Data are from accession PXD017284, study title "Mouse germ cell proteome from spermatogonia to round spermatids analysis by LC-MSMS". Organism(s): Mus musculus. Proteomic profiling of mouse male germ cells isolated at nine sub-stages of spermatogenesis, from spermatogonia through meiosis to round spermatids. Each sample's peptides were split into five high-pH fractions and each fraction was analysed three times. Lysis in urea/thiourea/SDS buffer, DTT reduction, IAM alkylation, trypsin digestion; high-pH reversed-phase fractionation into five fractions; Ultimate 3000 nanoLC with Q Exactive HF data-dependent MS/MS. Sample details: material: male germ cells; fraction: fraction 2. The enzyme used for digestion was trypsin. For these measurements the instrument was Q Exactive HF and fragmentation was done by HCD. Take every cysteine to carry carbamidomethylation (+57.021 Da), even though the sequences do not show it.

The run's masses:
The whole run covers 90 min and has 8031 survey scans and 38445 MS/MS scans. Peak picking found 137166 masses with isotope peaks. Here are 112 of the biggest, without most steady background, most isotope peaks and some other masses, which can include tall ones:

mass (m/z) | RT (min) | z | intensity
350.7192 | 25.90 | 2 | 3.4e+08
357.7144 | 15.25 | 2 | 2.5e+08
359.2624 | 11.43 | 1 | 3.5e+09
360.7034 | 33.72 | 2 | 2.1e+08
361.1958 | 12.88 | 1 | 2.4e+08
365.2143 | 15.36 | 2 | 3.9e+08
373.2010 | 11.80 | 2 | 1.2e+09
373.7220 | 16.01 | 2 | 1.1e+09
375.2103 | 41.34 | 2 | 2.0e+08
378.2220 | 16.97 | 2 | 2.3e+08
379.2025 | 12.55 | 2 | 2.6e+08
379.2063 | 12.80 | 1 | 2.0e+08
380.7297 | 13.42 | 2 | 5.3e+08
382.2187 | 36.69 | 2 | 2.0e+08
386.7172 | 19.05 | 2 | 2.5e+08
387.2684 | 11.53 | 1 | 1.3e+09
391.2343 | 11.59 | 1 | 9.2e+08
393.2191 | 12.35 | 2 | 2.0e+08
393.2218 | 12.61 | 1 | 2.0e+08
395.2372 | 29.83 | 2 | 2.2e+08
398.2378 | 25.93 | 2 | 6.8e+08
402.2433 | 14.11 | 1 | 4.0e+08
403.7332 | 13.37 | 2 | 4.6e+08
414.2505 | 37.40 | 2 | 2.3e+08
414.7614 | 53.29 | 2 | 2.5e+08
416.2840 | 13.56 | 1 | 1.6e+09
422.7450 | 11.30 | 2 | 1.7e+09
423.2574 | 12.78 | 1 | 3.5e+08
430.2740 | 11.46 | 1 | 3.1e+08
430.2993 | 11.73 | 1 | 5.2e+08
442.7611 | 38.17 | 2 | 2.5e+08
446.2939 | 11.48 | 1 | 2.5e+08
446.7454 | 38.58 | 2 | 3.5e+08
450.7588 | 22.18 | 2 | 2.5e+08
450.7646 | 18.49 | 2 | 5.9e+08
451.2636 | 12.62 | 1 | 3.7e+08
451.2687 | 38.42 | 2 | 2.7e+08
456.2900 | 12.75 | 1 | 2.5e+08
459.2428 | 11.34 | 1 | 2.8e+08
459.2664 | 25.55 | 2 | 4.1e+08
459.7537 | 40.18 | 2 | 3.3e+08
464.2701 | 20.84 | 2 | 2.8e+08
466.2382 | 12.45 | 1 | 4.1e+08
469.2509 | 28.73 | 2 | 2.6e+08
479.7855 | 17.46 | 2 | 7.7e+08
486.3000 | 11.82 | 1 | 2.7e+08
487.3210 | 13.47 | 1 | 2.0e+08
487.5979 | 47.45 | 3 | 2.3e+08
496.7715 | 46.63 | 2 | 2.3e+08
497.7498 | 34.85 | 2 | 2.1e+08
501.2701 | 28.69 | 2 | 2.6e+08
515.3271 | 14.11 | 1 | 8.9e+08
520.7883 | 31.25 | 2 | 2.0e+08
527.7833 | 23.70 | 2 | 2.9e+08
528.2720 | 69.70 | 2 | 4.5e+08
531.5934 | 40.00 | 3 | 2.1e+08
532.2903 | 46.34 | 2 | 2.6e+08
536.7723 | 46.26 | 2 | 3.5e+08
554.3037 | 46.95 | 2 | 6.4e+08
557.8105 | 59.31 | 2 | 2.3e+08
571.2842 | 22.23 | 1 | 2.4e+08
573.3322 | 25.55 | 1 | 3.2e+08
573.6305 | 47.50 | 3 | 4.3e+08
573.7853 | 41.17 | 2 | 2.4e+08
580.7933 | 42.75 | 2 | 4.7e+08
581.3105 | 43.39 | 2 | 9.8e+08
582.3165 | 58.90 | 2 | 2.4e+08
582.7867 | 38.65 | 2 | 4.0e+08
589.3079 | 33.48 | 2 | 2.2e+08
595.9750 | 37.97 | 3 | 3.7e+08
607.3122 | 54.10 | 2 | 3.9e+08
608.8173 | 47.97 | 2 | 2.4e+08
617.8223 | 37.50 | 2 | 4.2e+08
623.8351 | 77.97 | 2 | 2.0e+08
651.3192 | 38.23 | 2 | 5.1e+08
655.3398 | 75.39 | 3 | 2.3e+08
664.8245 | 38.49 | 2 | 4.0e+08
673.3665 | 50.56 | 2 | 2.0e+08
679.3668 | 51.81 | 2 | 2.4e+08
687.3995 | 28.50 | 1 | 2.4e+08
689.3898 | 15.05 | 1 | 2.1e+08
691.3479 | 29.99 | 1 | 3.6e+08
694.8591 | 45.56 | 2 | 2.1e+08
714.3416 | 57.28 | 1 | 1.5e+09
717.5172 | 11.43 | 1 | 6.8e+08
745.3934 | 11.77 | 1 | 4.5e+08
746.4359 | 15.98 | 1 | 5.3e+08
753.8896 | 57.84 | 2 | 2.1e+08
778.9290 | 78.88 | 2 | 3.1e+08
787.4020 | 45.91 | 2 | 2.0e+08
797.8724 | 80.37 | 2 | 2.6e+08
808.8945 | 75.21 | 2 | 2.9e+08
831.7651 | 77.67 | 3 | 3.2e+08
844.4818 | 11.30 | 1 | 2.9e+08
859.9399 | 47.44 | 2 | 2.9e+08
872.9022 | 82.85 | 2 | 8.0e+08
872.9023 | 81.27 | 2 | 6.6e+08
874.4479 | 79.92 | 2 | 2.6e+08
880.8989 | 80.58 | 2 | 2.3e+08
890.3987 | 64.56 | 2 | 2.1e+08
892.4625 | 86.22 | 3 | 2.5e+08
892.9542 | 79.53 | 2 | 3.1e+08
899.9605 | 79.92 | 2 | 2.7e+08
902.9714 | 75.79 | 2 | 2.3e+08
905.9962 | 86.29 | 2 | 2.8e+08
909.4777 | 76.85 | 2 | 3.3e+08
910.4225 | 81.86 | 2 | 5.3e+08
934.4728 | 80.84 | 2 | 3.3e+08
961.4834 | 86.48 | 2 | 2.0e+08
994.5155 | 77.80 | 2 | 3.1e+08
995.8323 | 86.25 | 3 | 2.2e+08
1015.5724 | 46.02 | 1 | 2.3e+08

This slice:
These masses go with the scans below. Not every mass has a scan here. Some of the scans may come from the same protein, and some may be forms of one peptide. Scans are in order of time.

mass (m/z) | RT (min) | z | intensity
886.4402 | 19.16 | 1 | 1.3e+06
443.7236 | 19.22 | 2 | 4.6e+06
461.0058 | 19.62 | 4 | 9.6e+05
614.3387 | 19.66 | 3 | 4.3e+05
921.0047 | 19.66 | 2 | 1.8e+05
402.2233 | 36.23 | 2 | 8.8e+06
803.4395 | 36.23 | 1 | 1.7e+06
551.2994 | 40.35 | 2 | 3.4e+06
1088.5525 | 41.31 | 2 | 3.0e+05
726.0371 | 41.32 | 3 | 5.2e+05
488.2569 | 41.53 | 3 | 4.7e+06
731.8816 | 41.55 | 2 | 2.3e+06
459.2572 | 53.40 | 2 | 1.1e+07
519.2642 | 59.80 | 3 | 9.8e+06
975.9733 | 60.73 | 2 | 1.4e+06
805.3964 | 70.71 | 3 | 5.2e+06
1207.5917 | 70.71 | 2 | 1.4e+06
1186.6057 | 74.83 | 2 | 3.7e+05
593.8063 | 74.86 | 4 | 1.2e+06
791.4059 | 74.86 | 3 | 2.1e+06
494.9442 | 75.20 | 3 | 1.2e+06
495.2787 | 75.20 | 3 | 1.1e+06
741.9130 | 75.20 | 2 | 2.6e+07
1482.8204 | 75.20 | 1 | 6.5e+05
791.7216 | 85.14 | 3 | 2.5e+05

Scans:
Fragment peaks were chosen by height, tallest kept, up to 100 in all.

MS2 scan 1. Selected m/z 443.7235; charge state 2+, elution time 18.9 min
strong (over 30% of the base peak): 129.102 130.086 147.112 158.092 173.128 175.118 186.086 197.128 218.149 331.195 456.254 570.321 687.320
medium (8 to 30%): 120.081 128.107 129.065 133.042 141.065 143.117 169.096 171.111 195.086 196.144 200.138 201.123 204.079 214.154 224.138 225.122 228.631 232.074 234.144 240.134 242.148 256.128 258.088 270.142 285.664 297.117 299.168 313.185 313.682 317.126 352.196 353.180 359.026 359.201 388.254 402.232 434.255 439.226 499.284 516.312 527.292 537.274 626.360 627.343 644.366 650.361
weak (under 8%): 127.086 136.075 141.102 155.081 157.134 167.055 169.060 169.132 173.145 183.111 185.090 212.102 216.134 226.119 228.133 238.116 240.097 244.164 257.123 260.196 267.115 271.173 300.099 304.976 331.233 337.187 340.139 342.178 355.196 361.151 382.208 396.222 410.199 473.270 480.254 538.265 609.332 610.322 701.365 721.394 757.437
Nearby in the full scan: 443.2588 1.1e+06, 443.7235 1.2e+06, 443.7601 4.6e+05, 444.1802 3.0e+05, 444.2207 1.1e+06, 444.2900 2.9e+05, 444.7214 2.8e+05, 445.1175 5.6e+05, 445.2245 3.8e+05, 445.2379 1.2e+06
Annotated peaks:
mz,ion
147.112,y1 +K
234.144,y2 +S
331.195,y3 +P
402.232,y4 +A
473.270,y5 +A
570.321,y6 +P
285.664,y6^2+
701.365,y7 +M
186.086,b2 +NA
317.126,b3 +M
129.102,y1-18
130.086,y1-17
216.134,y2-18
313.185,y3-18
228.133,y5-18^2+
342.178,y7-18^2+
169.060,b2-17
300.099,b3-17
158.092,a2
238.116,internal-APS-18
240.134,internal-PAA
256.128,internal-APS
337.187,internal-PAAP
Match: NAMPAAPSK - confident
From: Protein strawberry notch homolog 1 (Sbno1, Q689Z5)

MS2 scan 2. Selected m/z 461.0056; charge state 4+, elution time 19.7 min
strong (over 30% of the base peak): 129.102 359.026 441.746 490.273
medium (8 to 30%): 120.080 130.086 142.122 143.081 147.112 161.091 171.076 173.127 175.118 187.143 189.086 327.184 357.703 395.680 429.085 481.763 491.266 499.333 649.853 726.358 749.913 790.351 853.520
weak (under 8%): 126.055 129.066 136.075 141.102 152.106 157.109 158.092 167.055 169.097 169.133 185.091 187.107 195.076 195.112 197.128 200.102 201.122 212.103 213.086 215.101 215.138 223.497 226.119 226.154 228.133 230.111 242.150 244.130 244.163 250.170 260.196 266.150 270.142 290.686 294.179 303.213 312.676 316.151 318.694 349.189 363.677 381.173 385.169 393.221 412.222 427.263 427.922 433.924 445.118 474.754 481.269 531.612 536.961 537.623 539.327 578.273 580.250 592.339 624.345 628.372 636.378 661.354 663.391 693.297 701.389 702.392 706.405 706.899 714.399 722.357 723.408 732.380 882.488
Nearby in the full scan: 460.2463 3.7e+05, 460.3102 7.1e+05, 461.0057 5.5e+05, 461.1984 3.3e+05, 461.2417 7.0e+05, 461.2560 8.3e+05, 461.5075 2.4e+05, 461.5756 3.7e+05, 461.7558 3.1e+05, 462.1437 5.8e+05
Annotated peaks:
mz,ion
175.118,y1 +R
303.213,y2 +K
499.333,y4 +PV
250.170,y4^2+
628.372,y5 +E
853.520,y7 +PK
427.263,y7^2+
592.339,y10^2+ +SDK
649.853,y11^2+ +D
749.913,y13^2+ +SL
215.138,b2 +LT
157.109,y1-18
158.092,y1-17
197.128,b2-18
412.222,b4-18
187.143,a2
Match: LTQSLDSDKPKEPVKR - confident
From: Ras association (RalGDS/AF-6) and pleckstrin homology domains 1 (Raph1, F2Z3U3)

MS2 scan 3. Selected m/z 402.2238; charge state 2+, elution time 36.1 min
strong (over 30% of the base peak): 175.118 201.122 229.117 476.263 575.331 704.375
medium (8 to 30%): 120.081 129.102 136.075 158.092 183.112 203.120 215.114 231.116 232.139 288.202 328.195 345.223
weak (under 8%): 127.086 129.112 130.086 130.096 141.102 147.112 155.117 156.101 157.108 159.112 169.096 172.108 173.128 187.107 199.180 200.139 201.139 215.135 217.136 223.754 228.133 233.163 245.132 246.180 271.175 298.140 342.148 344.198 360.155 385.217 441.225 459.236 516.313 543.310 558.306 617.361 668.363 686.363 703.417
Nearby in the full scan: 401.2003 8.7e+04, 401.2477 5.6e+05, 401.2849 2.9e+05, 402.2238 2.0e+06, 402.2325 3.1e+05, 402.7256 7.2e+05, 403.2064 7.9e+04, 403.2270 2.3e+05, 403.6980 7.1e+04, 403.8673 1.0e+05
Annotated peaks:
mz,ion
175.118,y1 +R
232.139,y2 +G
345.223,y3 +L
476.263,y4 +M
575.331,y5 +V
704.375,y6 +E
229.117,b2 +VE
157.108,y1-18
158.092,y1-17
215.114,y2-17
328.195,y3-17
558.306,y5-17
686.363,y6-18
201.122,a2
203.120,internal-VM-28
217.136,internal-ML-28
231.116,internal-VM
245.132,internal-ML
342.148,internal-EVM-18
344.198,internal-VML
360.155,internal-EVM
129.112,imm. R
Match: VEVMLGR - confident
From: RIKEN cDNA 1700013H16 gene (1700013H16Rik, Q9DAC5)

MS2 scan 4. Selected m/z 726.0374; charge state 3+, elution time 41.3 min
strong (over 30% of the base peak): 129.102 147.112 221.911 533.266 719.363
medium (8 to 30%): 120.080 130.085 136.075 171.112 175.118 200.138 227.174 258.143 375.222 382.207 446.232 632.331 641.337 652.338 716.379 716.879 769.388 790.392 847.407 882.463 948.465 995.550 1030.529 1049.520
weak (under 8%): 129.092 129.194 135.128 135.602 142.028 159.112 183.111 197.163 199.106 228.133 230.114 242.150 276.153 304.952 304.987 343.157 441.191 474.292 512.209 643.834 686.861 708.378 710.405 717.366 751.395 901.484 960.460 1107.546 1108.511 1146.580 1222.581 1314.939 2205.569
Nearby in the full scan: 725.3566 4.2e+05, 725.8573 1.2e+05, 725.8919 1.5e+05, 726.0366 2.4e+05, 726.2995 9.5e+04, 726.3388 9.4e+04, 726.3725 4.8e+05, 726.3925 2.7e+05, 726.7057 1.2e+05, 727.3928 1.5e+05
Annotated peaks:
mz,ion
175.118,y1 +R
446.232,y4 +PSS
533.266,y5 +S
632.331,y6 +V
719.363,y7 +S
790.392,y8 +A
948.465,y10 +GT
1049.520,y11 +T
1146.580,y12 +P
901.484,b9
1030.529,b10 +E
242.150,b5-18^2+
230.114,internal-GTA
258.143,internal-ASV
Match: KTGTLGTLEEPTGTASVSPSSR - probable
From: DENN domain-containing protein 2B (Dennd2b, Q924W7)

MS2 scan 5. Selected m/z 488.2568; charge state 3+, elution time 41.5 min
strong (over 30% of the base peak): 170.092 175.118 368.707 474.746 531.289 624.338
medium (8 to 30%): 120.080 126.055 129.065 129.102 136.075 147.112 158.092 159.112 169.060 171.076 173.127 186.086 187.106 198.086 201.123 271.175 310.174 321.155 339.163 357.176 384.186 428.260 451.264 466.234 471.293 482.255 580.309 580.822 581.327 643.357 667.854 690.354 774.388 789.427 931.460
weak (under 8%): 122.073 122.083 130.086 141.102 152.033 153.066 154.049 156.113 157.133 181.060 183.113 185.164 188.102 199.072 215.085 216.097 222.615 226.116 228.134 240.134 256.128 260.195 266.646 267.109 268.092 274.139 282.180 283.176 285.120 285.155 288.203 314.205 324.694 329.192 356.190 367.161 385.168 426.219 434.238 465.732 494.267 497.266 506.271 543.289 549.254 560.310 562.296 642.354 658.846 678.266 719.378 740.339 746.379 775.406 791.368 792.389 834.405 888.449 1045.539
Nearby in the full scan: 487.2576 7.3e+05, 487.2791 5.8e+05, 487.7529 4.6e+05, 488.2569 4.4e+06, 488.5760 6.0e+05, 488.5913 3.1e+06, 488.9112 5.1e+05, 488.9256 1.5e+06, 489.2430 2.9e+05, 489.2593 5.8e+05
Annotated peaks:
mz,ion
175.118,y1 +R
288.203,y2 +L
451.264,y3 +Y
580.309,y4 +E
368.707,y5^2+ +R
426.219,y6^2+ +D
474.746,y7^2+ +P
531.289,y8^2+ +I
580.822,y9^2+ +V
624.338,y10^2+ +S
667.854,y11^2+ +S
216.097,b2 +QS
158.092,y1-17
271.175,y2-17
434.238,y3-17
562.296,y4-18
719.378,y5-17
834.405,y6-17
931.460,y7-17
466.234,y7-17^2+
658.846,y11-18^2+
198.086,b2-18
199.072,b2-17
285.120,b3-18
384.186,b4-18
385.168,b4-17
497.266,b5-18
188.102,a2
482.255,precursor-18^3+
159.112,internal-SV-28
187.106,internal-SV
256.128,internal-SSV-18
274.139,internal-SSV
136.075,imm. Y
581.327,y9^2+ isotope
Match: QSSVIPDREYLR - confident
From: Pyridoxine-5'-phosphate oxidase (Pnpo, Q91XF0)

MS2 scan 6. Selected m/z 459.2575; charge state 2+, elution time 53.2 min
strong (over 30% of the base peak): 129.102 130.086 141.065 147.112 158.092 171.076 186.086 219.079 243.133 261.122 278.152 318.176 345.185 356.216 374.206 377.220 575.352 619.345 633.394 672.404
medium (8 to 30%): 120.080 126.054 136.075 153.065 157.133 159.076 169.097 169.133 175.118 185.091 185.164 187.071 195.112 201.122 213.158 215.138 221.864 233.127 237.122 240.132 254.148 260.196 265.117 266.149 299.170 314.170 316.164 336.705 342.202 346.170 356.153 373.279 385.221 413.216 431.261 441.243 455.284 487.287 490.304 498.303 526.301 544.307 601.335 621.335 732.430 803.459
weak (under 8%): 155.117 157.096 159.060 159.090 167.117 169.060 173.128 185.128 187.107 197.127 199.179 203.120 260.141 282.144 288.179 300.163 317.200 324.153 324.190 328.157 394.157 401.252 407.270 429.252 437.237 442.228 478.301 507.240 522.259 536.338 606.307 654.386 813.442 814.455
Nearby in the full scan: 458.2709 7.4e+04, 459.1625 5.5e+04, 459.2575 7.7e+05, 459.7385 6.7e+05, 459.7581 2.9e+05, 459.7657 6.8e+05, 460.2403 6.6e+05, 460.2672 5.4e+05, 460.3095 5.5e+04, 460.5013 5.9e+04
Annotated peaks:
mz,ion
147.112,y1 +K
278.152,y2 +M
377.220,y3 +V
490.304,y4 +I
619.345,y5 +E
732.430,y6 +L
803.459,y7 +A
186.086,b2 +NA
299.170,b3 +L
129.102,y1-18
130.086,y1-17
260.141,y2-18
261.122,y2-17
601.335,y5-18
169.060,b2-17
282.144,b3-17
158.092,a2
314.170,internal-ALE
324.190,internal-EIV-18
342.202,internal-EIV
356.216,internal-LEI
455.284,internal-LEIV
Match: NALEIVMK - confident
From: Protein strawberry notch homolog 1 (Sbno1, Q689Z5)

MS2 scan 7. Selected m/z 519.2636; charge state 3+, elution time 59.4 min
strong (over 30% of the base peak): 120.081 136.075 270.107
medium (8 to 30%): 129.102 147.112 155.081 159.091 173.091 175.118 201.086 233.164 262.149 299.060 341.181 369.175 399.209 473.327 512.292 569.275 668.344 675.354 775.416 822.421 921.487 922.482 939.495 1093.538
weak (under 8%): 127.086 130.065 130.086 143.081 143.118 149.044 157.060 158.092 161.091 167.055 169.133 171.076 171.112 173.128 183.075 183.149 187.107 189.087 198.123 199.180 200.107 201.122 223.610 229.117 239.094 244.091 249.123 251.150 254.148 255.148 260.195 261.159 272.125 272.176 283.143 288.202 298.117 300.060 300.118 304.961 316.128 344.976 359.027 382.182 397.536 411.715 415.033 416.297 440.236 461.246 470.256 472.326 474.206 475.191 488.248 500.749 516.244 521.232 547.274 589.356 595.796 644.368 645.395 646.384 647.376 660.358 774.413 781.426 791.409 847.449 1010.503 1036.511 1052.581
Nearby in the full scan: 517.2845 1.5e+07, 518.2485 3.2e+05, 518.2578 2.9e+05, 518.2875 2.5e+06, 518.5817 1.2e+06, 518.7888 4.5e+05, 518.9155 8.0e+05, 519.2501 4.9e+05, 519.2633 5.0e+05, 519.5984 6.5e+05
Annotated peaks:
mz,ion
175.118,y1 +R
440.236,y3 +QH
569.275,y4 +E
668.344,y5 +V
781.426,y6 +I
939.495,y8 +GT
470.256,y8^2+
1052.581,y9 +I
189.087,b2 +TS
158.092,y1-17
921.487,y8-18
922.482,y8-17
461.246,y8-18^2+
675.354,y11-18^2+
171.076,b2-18
300.118,b3-18
161.091,a2
159.091,imm. W
Match: TSEWIGTIVEQHR - likely; else TSEWIGTLVEQHR - unlikely
From: 3 beta-hydroxysteroid dehydrogenase/Delta 5-->4-isomerase type 1 (Hsd3b1, P24815) (or a close relative)

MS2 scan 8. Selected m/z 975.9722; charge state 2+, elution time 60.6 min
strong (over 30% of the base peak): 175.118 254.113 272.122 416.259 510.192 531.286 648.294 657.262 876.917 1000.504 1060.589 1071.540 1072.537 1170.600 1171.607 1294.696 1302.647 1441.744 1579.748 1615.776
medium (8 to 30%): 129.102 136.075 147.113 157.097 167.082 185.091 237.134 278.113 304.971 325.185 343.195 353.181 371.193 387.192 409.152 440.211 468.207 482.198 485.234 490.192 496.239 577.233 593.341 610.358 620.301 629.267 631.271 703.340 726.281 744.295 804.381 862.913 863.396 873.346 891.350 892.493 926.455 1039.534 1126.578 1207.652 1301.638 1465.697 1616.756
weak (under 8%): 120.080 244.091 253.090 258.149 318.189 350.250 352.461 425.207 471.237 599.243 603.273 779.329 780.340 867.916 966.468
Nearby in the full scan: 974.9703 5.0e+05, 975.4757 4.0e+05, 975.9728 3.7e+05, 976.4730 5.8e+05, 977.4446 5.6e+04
Annotated peaks:
mz,ion
175.118,y1 +R
416.259,y3 +LQ
610.358,y5 +PP
892.493,y8 +PAN
1060.589,y10 +PA
1207.652,y11 +F
1294.696,y12 +S
1441.744,y13 +F
244.091,b2 +DQ
510.192,b4 +EH
657.262,b5 +F
744.295,b6 +S
891.350,b7 +F
593.341,y5-17
726.281,b6-18
873.346,b7-18
482.198,a4
629.267,a5
120.080,imm. F
Match: DQEHFSFPAPANPPLQR - confident
From: Serine/threonine-protein kinase A-Raf (Araf, P04627)

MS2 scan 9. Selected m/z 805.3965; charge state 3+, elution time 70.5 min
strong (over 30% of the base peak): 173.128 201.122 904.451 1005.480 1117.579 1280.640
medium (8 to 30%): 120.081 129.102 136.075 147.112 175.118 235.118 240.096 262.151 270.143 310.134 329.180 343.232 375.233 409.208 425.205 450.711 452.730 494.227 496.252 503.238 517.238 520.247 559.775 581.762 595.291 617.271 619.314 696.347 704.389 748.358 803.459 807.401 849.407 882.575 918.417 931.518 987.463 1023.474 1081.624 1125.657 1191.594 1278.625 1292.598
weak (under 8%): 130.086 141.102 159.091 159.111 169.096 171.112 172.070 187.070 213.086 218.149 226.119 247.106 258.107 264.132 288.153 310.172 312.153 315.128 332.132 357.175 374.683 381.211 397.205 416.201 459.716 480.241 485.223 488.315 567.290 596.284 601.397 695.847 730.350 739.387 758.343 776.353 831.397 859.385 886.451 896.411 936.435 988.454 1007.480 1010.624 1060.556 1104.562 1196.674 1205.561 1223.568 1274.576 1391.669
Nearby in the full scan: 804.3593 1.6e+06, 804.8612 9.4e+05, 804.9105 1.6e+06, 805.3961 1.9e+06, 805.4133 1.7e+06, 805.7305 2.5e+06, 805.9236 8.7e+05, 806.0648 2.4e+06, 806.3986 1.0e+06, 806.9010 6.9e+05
Annotated peaks:
mz,ion
147.112,y1 +K
310.172,y2 +Y
496.252,y3 +W
807.401,y6 +PDV
904.451,y7 +P
452.730,y7^2+
1104.562,y9 +VT
1191.594,y10 +S
1278.625,y11 +S
235.118,b2 +HP
520.247,b5 +DAV
619.314,b6 +V
748.358,b7 +E
374.683,b7^2+
849.407,b8 +T
425.205,b8^2+
936.435,b9 +S
1023.474,b10 +S
1223.568,b12 +LS
129.102,y1-18
130.086,y1-17
886.451,y7-18
332.132,b3-18
730.350,b7-18
831.397,b8-18
416.201,b8-18^2+
918.417,b9-18
459.716,b9-18^2+
503.238,b10-18^2+
559.775,b11-18^2+
1205.561,b12-18
1292.598,b13-18
1391.669,b14-18
696.347,b14-18^2+
171.112,internal-AV
187.070,internal-DA
213.086,internal-PD
270.143,internal-SSL-18
288.153,internal-SSL
312.153,internal-PDV
409.208,internal-PPDV
758.343,internal-PPDVWY
136.075,imm. Y
159.091,imm. W
Match: HPDAVVETSSLSSVTPPDVWYK - confident
From: Protein strawberry notch homolog 1 (Sbno1, Q689Z5)
Likely also present: SLQYGEQVSEILSR (2+), giving y1 175.118, b2 201.122, y2 262.151, b3 329.180, y3 375.233, y4 488.315, y6 704.389, y7 803.459, y8 931.518, y9 1060.556, y10 1117.579, y11 1280.640

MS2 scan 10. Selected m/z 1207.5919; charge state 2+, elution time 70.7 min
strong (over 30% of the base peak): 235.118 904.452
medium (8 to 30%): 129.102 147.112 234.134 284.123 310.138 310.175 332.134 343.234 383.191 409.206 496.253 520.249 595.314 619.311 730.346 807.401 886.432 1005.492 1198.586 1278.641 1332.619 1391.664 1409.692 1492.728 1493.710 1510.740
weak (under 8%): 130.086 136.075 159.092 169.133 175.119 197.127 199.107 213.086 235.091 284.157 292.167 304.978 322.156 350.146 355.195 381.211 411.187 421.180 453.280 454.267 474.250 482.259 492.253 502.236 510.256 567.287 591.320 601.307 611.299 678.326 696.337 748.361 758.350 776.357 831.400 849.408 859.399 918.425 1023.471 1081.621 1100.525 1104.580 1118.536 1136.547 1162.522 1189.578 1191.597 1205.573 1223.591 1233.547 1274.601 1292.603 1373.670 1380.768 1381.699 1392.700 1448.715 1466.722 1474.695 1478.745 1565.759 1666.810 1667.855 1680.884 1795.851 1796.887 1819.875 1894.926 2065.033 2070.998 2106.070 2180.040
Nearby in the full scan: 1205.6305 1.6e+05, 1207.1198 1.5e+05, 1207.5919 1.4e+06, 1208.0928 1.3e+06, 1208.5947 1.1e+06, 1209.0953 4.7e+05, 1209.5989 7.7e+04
The same neutral mass as scan 9, in a different charge state and at about the same time. Shared peaks include that scan's y1, y2, y3, y6, y7, y9, y10 and y11.
Annotated peaks:
mz,ion
147.112,y1 +K
310.175,y2 +Y
496.253,y3 +W
595.314,y4 +V
807.401,y6 +PD
904.452,y7 +P
1005.492,y8 +T
1104.580,y9 +V
1191.597,y10 +S
1278.641,y11 +S
1478.745,y13 +SL
1565.759,y14 +S
1666.810,y15 +T
1795.851,y16 +E
1894.926,y17 +V
2065.033,y19 +AV
2180.040,y20 +D
235.118,b2 +HP
350.146,b3 +D
421.180,b4 +A
520.249,b5 +V
619.311,b6 +V
748.361,b7 +E
849.408,b8 +T
1023.471,b10 +SS
1136.547,b11 +L
1223.591,b12 +S
1409.692,b14 +SV
1510.740,b15 +T
1819.875,b18 +PPD
129.102,y1-18
130.086,y1-17
292.167,y2-18
886.432,y7-18
332.134,b3-18
502.236,b5-18
601.307,b6-18
730.346,b7-18
831.400,b8-18
918.425,b9-18
1118.536,b11-18
1205.573,b12-18
1292.603,b13-18
1391.664,b14-18
696.337,b14-18^2+
1492.728,b15-18
322.156,a3
492.253,a5
591.320,a6
1198.586,precursor-18^2+
199.107,internal-TP
213.086,internal-PD
284.123,internal-PDA
310.138,internal-PPD
383.191,internal-PDAV
409.206,internal-PPDV
411.187,internal-TPPD
482.259,internal-PDAVV
611.299,internal-PDAVVE
758.350,internal-PPDVWY
136.075,imm. Y
159.092,imm. W
Match: HPDAVVETSSLSSVTPPDVWYK - confident
From: Protein strawberry notch homolog 1 (Sbno1, Q689Z5)

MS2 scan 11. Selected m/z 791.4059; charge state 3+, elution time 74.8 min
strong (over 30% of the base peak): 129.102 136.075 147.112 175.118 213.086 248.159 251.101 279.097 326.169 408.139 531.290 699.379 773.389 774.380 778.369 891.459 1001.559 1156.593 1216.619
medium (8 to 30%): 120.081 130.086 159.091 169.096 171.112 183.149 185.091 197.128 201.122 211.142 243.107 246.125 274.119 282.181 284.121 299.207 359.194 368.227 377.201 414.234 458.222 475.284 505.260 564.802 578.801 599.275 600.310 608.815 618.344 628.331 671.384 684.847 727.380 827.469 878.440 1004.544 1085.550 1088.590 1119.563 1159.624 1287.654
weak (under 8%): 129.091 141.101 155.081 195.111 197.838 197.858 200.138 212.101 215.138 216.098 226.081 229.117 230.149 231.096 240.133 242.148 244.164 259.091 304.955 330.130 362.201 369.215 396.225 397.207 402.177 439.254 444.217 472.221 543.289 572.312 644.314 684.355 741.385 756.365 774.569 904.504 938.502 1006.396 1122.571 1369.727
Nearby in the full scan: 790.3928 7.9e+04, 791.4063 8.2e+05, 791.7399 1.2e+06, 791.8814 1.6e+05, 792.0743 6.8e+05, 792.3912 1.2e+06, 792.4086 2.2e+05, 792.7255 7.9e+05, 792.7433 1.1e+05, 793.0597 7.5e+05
Annotated peaks:
mz,ion
147.112,y1 +K
248.159,y2 +T
377.201,y3 +E
505.260,y4 +Q
618.344,y5 +L
778.369,y6 +C
891.459,y7 +L
1004.544,y8 +I
1119.563,y9 +D
1216.619,y10 +P
608.815,y10^2+
1287.654,y11 +A
1122.571,y19^2+
299.207,b3 +KGL
414.234,b4 +D
600.310,b5 +W
699.379,b6 +V
827.469,b7 +K
1085.550,b9 +EE
543.289,b9^2+
1156.593,b10 +A
578.801,b10^2+
684.847,b12^2+ +PD
741.385,b13^2+ +I
129.102,y1-18
130.086,y1-17
230.149,y2-18
359.194,y3-18
878.440,y15-17^2+
169.096,b2-17
282.181,b3-17
141.101,b3-18^2+
396.225,b4-18
397.207,b4-17
938.502,b8-18
671.384,a6
171.112,internal-GL
185.091,internal-PD-28
201.122,internal-LD-28
213.086,internal-PD
229.117,internal-LD
231.096,internal-ET
242.148,internal-LQ
246.125,internal-LC-28
259.091,internal-EE
274.119,internal-LC
284.121,internal-APD
326.169,internal-PDI
330.130,internal-EEA
402.177,internal-CLQ
439.254,internal-PDIL
458.222,internal-KEEA
472.221,internal-GLDW
159.091,imm. W
Match: KGLDWVKEEAPDILCLQETK - confident
From: DNA repair nuclease/redox regulator APEX1 (Apex1, P28352)
Likely also present: DYEIENQNPLASPTNTLLGSAK (3+), giving b2 279.097, y4 362.201, b3 408.139, y5 475.284, y9 904.504, y10 1001.559, y11 1088.590, y12 1159.624

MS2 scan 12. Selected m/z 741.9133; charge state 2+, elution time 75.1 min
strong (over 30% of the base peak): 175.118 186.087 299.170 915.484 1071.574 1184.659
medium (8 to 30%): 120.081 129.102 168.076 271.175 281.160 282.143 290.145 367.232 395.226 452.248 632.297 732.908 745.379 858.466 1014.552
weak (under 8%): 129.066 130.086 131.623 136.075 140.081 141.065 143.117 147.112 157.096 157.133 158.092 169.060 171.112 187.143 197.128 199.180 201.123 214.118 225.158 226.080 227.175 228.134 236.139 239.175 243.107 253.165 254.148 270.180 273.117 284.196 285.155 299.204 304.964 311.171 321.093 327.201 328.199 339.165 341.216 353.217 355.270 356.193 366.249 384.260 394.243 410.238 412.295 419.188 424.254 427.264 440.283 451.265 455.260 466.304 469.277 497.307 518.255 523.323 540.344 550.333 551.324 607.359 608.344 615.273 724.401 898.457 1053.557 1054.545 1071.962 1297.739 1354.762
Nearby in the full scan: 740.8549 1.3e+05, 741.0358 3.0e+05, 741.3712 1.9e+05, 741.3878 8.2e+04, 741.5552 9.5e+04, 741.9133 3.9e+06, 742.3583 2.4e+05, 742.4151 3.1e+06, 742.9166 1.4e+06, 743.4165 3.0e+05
Annotated peaks:
mz,ion
175.118,y1 +R
290.145,y2 +D
419.188,y3 +E
518.255,y4 +V
632.297,y5 +N
745.379,y6 +I
858.466,y7 +L
915.484,y8 +G
1014.552,y9 +V
1071.574,y10 +G
1184.659,y11 +I
1297.739,y12 +L
1354.762,y13 +G
186.087,b2 +QG
299.170,b3 +L
469.277,b5 +IG
273.117,y2-17
615.273,y5-17
898.457,y8-17
1053.557,y10-18
1054.545,y10-17
168.076,b2-18
169.060,b2-17
281.160,b3-18
282.143,b3-17
394.243,b4-18
395.226,b4-17
451.265,b5-18
452.248,b5-17
550.333,b6-18
607.359,b7-18
608.344,b7-17
158.092,a2
271.175,a3
732.908,precursor-18^2+
129.102,internal-GV-28
143.117,internal-GL-28
157.096,internal-GV
171.112,internal-GL
199.180,internal-LI-28
214.118,internal-NV
227.175,internal-LI
228.134,internal-IN
270.180,internal-IGV
284.196,internal-GLI
327.201,internal-INV
341.216,internal-LIN
440.283,internal-LINV
Match: QGLIGVGLINVEDR - confident
From: Protein strawberry notch homolog 1 (Sbno1, Q689Z5)

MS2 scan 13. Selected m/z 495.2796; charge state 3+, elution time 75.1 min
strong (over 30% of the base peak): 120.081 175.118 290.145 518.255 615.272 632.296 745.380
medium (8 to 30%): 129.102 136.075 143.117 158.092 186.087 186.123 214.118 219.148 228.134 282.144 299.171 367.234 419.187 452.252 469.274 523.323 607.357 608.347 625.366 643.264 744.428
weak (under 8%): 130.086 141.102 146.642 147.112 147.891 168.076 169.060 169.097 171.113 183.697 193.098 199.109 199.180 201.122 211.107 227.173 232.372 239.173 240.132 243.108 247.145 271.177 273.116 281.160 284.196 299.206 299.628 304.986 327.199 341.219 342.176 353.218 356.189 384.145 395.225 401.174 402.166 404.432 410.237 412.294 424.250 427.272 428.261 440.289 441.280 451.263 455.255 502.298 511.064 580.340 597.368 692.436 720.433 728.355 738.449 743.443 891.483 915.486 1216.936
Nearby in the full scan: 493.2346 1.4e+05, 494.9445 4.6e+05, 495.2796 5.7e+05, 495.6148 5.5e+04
Annotated peaks:
mz,ion
175.118,y1 +R
290.145,y2 +D
419.187,y3 +E
518.255,y4 +V
632.296,y5 +N
745.380,y6 +I
915.486,y8 +GL
186.087,b2 +QG
299.171,b3 +L
469.274,b5 +IG
625.366,b7 +VG
738.449,b8 +L
273.116,y2-17
401.174,y3-18
615.272,y5-17
728.355,y6-17
168.076,b2-18
169.060,b2-17
281.160,b3-18
282.144,b3-17
395.225,b4-17
451.263,b5-18
452.252,b5-17
607.357,b7-18
720.433,b8-18
158.092,a2
271.177,a3
441.280,a5
597.368,a7
143.117,internal-GL-28
171.113,internal-GL
186.123,internal-NV-28
199.180,internal-LI-28
214.118,internal-NV
227.173,internal-LI
228.134,internal-IN
284.196,internal-GLI
327.199,internal-INV
341.219,internal-LIN
Match: QGLIGVGLINVEDR with an M+1 precursor - confident
From: Protein strawberry notch homolog 1 (Sbno1, Q689Z5)

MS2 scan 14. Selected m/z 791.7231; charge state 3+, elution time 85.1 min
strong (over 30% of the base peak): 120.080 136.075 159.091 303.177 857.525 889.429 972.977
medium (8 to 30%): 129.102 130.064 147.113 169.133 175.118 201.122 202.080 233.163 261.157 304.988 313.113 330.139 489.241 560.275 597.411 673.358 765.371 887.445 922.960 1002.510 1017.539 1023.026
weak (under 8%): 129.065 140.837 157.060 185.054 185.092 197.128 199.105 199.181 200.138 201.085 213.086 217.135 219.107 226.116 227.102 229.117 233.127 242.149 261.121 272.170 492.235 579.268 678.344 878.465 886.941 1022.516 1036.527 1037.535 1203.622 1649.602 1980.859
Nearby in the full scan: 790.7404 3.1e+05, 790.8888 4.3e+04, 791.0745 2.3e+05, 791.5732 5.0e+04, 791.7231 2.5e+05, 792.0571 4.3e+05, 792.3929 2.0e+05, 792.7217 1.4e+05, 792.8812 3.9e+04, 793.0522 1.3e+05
Annotated peaks:
mz,ion
175.118,y1 +R
303.177,y2 +Q
489.241,y4 +GE
560.275,y5 +A
673.358,y6 +L
889.429,y8 +SE
1002.510,y9 +I
886.941,y15^2+
972.977,y17^2+ +TA
1022.516,y18^2+ +V
202.080,b2 +SN
330.139,b3 +Q
185.054,b2-17
313.113,b3-17
129.065,internal-AG
201.122,internal-VT
233.163,internal-FL-28
242.149,internal-LAG
261.157,internal-FL
120.080,imm. F
136.075,imm. Y
Match: SNQVTAPEYVFLISELAGEQR, carrying a sodium ion in place of a proton (+21.982 Da) at an undetermined site - probable
From: Protein strawberry notch homolog 1 (Sbno1, Q689Z5)

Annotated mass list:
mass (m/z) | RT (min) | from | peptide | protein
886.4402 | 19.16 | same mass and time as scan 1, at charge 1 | NAMPAAPSK | Sbno1
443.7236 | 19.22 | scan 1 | NAMPAAPSK | Sbno1
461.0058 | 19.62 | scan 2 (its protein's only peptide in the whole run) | LTQSLDSDKPKEPVKR | Raph1 (rests on one peptide)
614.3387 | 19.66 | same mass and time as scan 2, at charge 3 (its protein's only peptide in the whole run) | LTQSLDSDKPKEPVKR | Raph1 (rests on one peptide)
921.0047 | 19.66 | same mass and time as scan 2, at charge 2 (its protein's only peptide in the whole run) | LTQSLDSDKPKEPVKR | Raph1 (rests on one peptide)
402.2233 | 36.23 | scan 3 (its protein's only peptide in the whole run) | VEVMLGR | RIKEN cDNA 1700013H16 gene (Q9DAC5) (rests on one peptide)
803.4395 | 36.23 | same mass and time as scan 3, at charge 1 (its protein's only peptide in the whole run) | VEVMLGR | RIKEN cDNA 1700013H16 gene (Q9DAC5) (rests on one peptide)
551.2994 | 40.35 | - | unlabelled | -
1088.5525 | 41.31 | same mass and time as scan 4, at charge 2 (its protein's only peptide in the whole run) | KTGTLGTLEEPTGTASVSPSSR | Dennd2b (rests on one peptide)
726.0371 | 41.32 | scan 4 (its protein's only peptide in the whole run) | KTGTLGTLEEPTGTASVSPSSR | Dennd2b (rests on one peptide)
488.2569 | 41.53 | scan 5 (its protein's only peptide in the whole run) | QSSVIPDREYLR | Pnpo (rests on one peptide)
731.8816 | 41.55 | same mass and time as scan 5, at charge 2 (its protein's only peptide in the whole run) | QSSVIPDREYLR | Pnpo (rests on one peptide)
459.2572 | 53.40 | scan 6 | NALEIVMK | Sbno1
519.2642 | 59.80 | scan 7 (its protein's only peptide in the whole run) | TSEWIGTIVEQHR (I or L uncertain) | Hsd3b1 (or a close relative) (rests on one peptide)
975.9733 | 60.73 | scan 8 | DQEHFSFPAPANPPLQR | Araf
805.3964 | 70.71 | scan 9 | HPDAVVETSSLSSVTPPDVWYK | Sbno1
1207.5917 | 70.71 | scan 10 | HPDAVVETSSLSSVTPPDVWYK | Sbno1
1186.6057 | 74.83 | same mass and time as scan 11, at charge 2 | KGLDWVKEEAPDILCLQETK | Apex1
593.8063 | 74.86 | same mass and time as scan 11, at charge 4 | KGLDWVKEEAPDILCLQETK | Apex1
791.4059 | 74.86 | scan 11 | KGLDWVKEEAPDILCLQETK | Apex1
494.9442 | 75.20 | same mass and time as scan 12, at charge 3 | QGLIGVGLINVEDR | Sbno1
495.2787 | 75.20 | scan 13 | QGLIGVGLINVEDR with an M+1 precursor | Sbno1
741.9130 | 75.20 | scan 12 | QGLIGVGLINVEDR | Sbno1
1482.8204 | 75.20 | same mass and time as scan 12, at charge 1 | QGLIGVGLINVEDR | Sbno1
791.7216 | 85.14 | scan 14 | SNQVTAPEYVFLISELAGEQR, carrying a sodium ion in place of a proton (+21.982 Da) at an undetermined site | Sbno1

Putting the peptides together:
- Scans 1, 6, 9, 10, 12, 13 and 14: 5 peptides of Protein strawberry notch homolog 1 (Sbno1, Q689Z5). These scans cover residues 139-147, 254-275, 981-1001, 1041-1048 and 1074-1087 of its 1390 residues.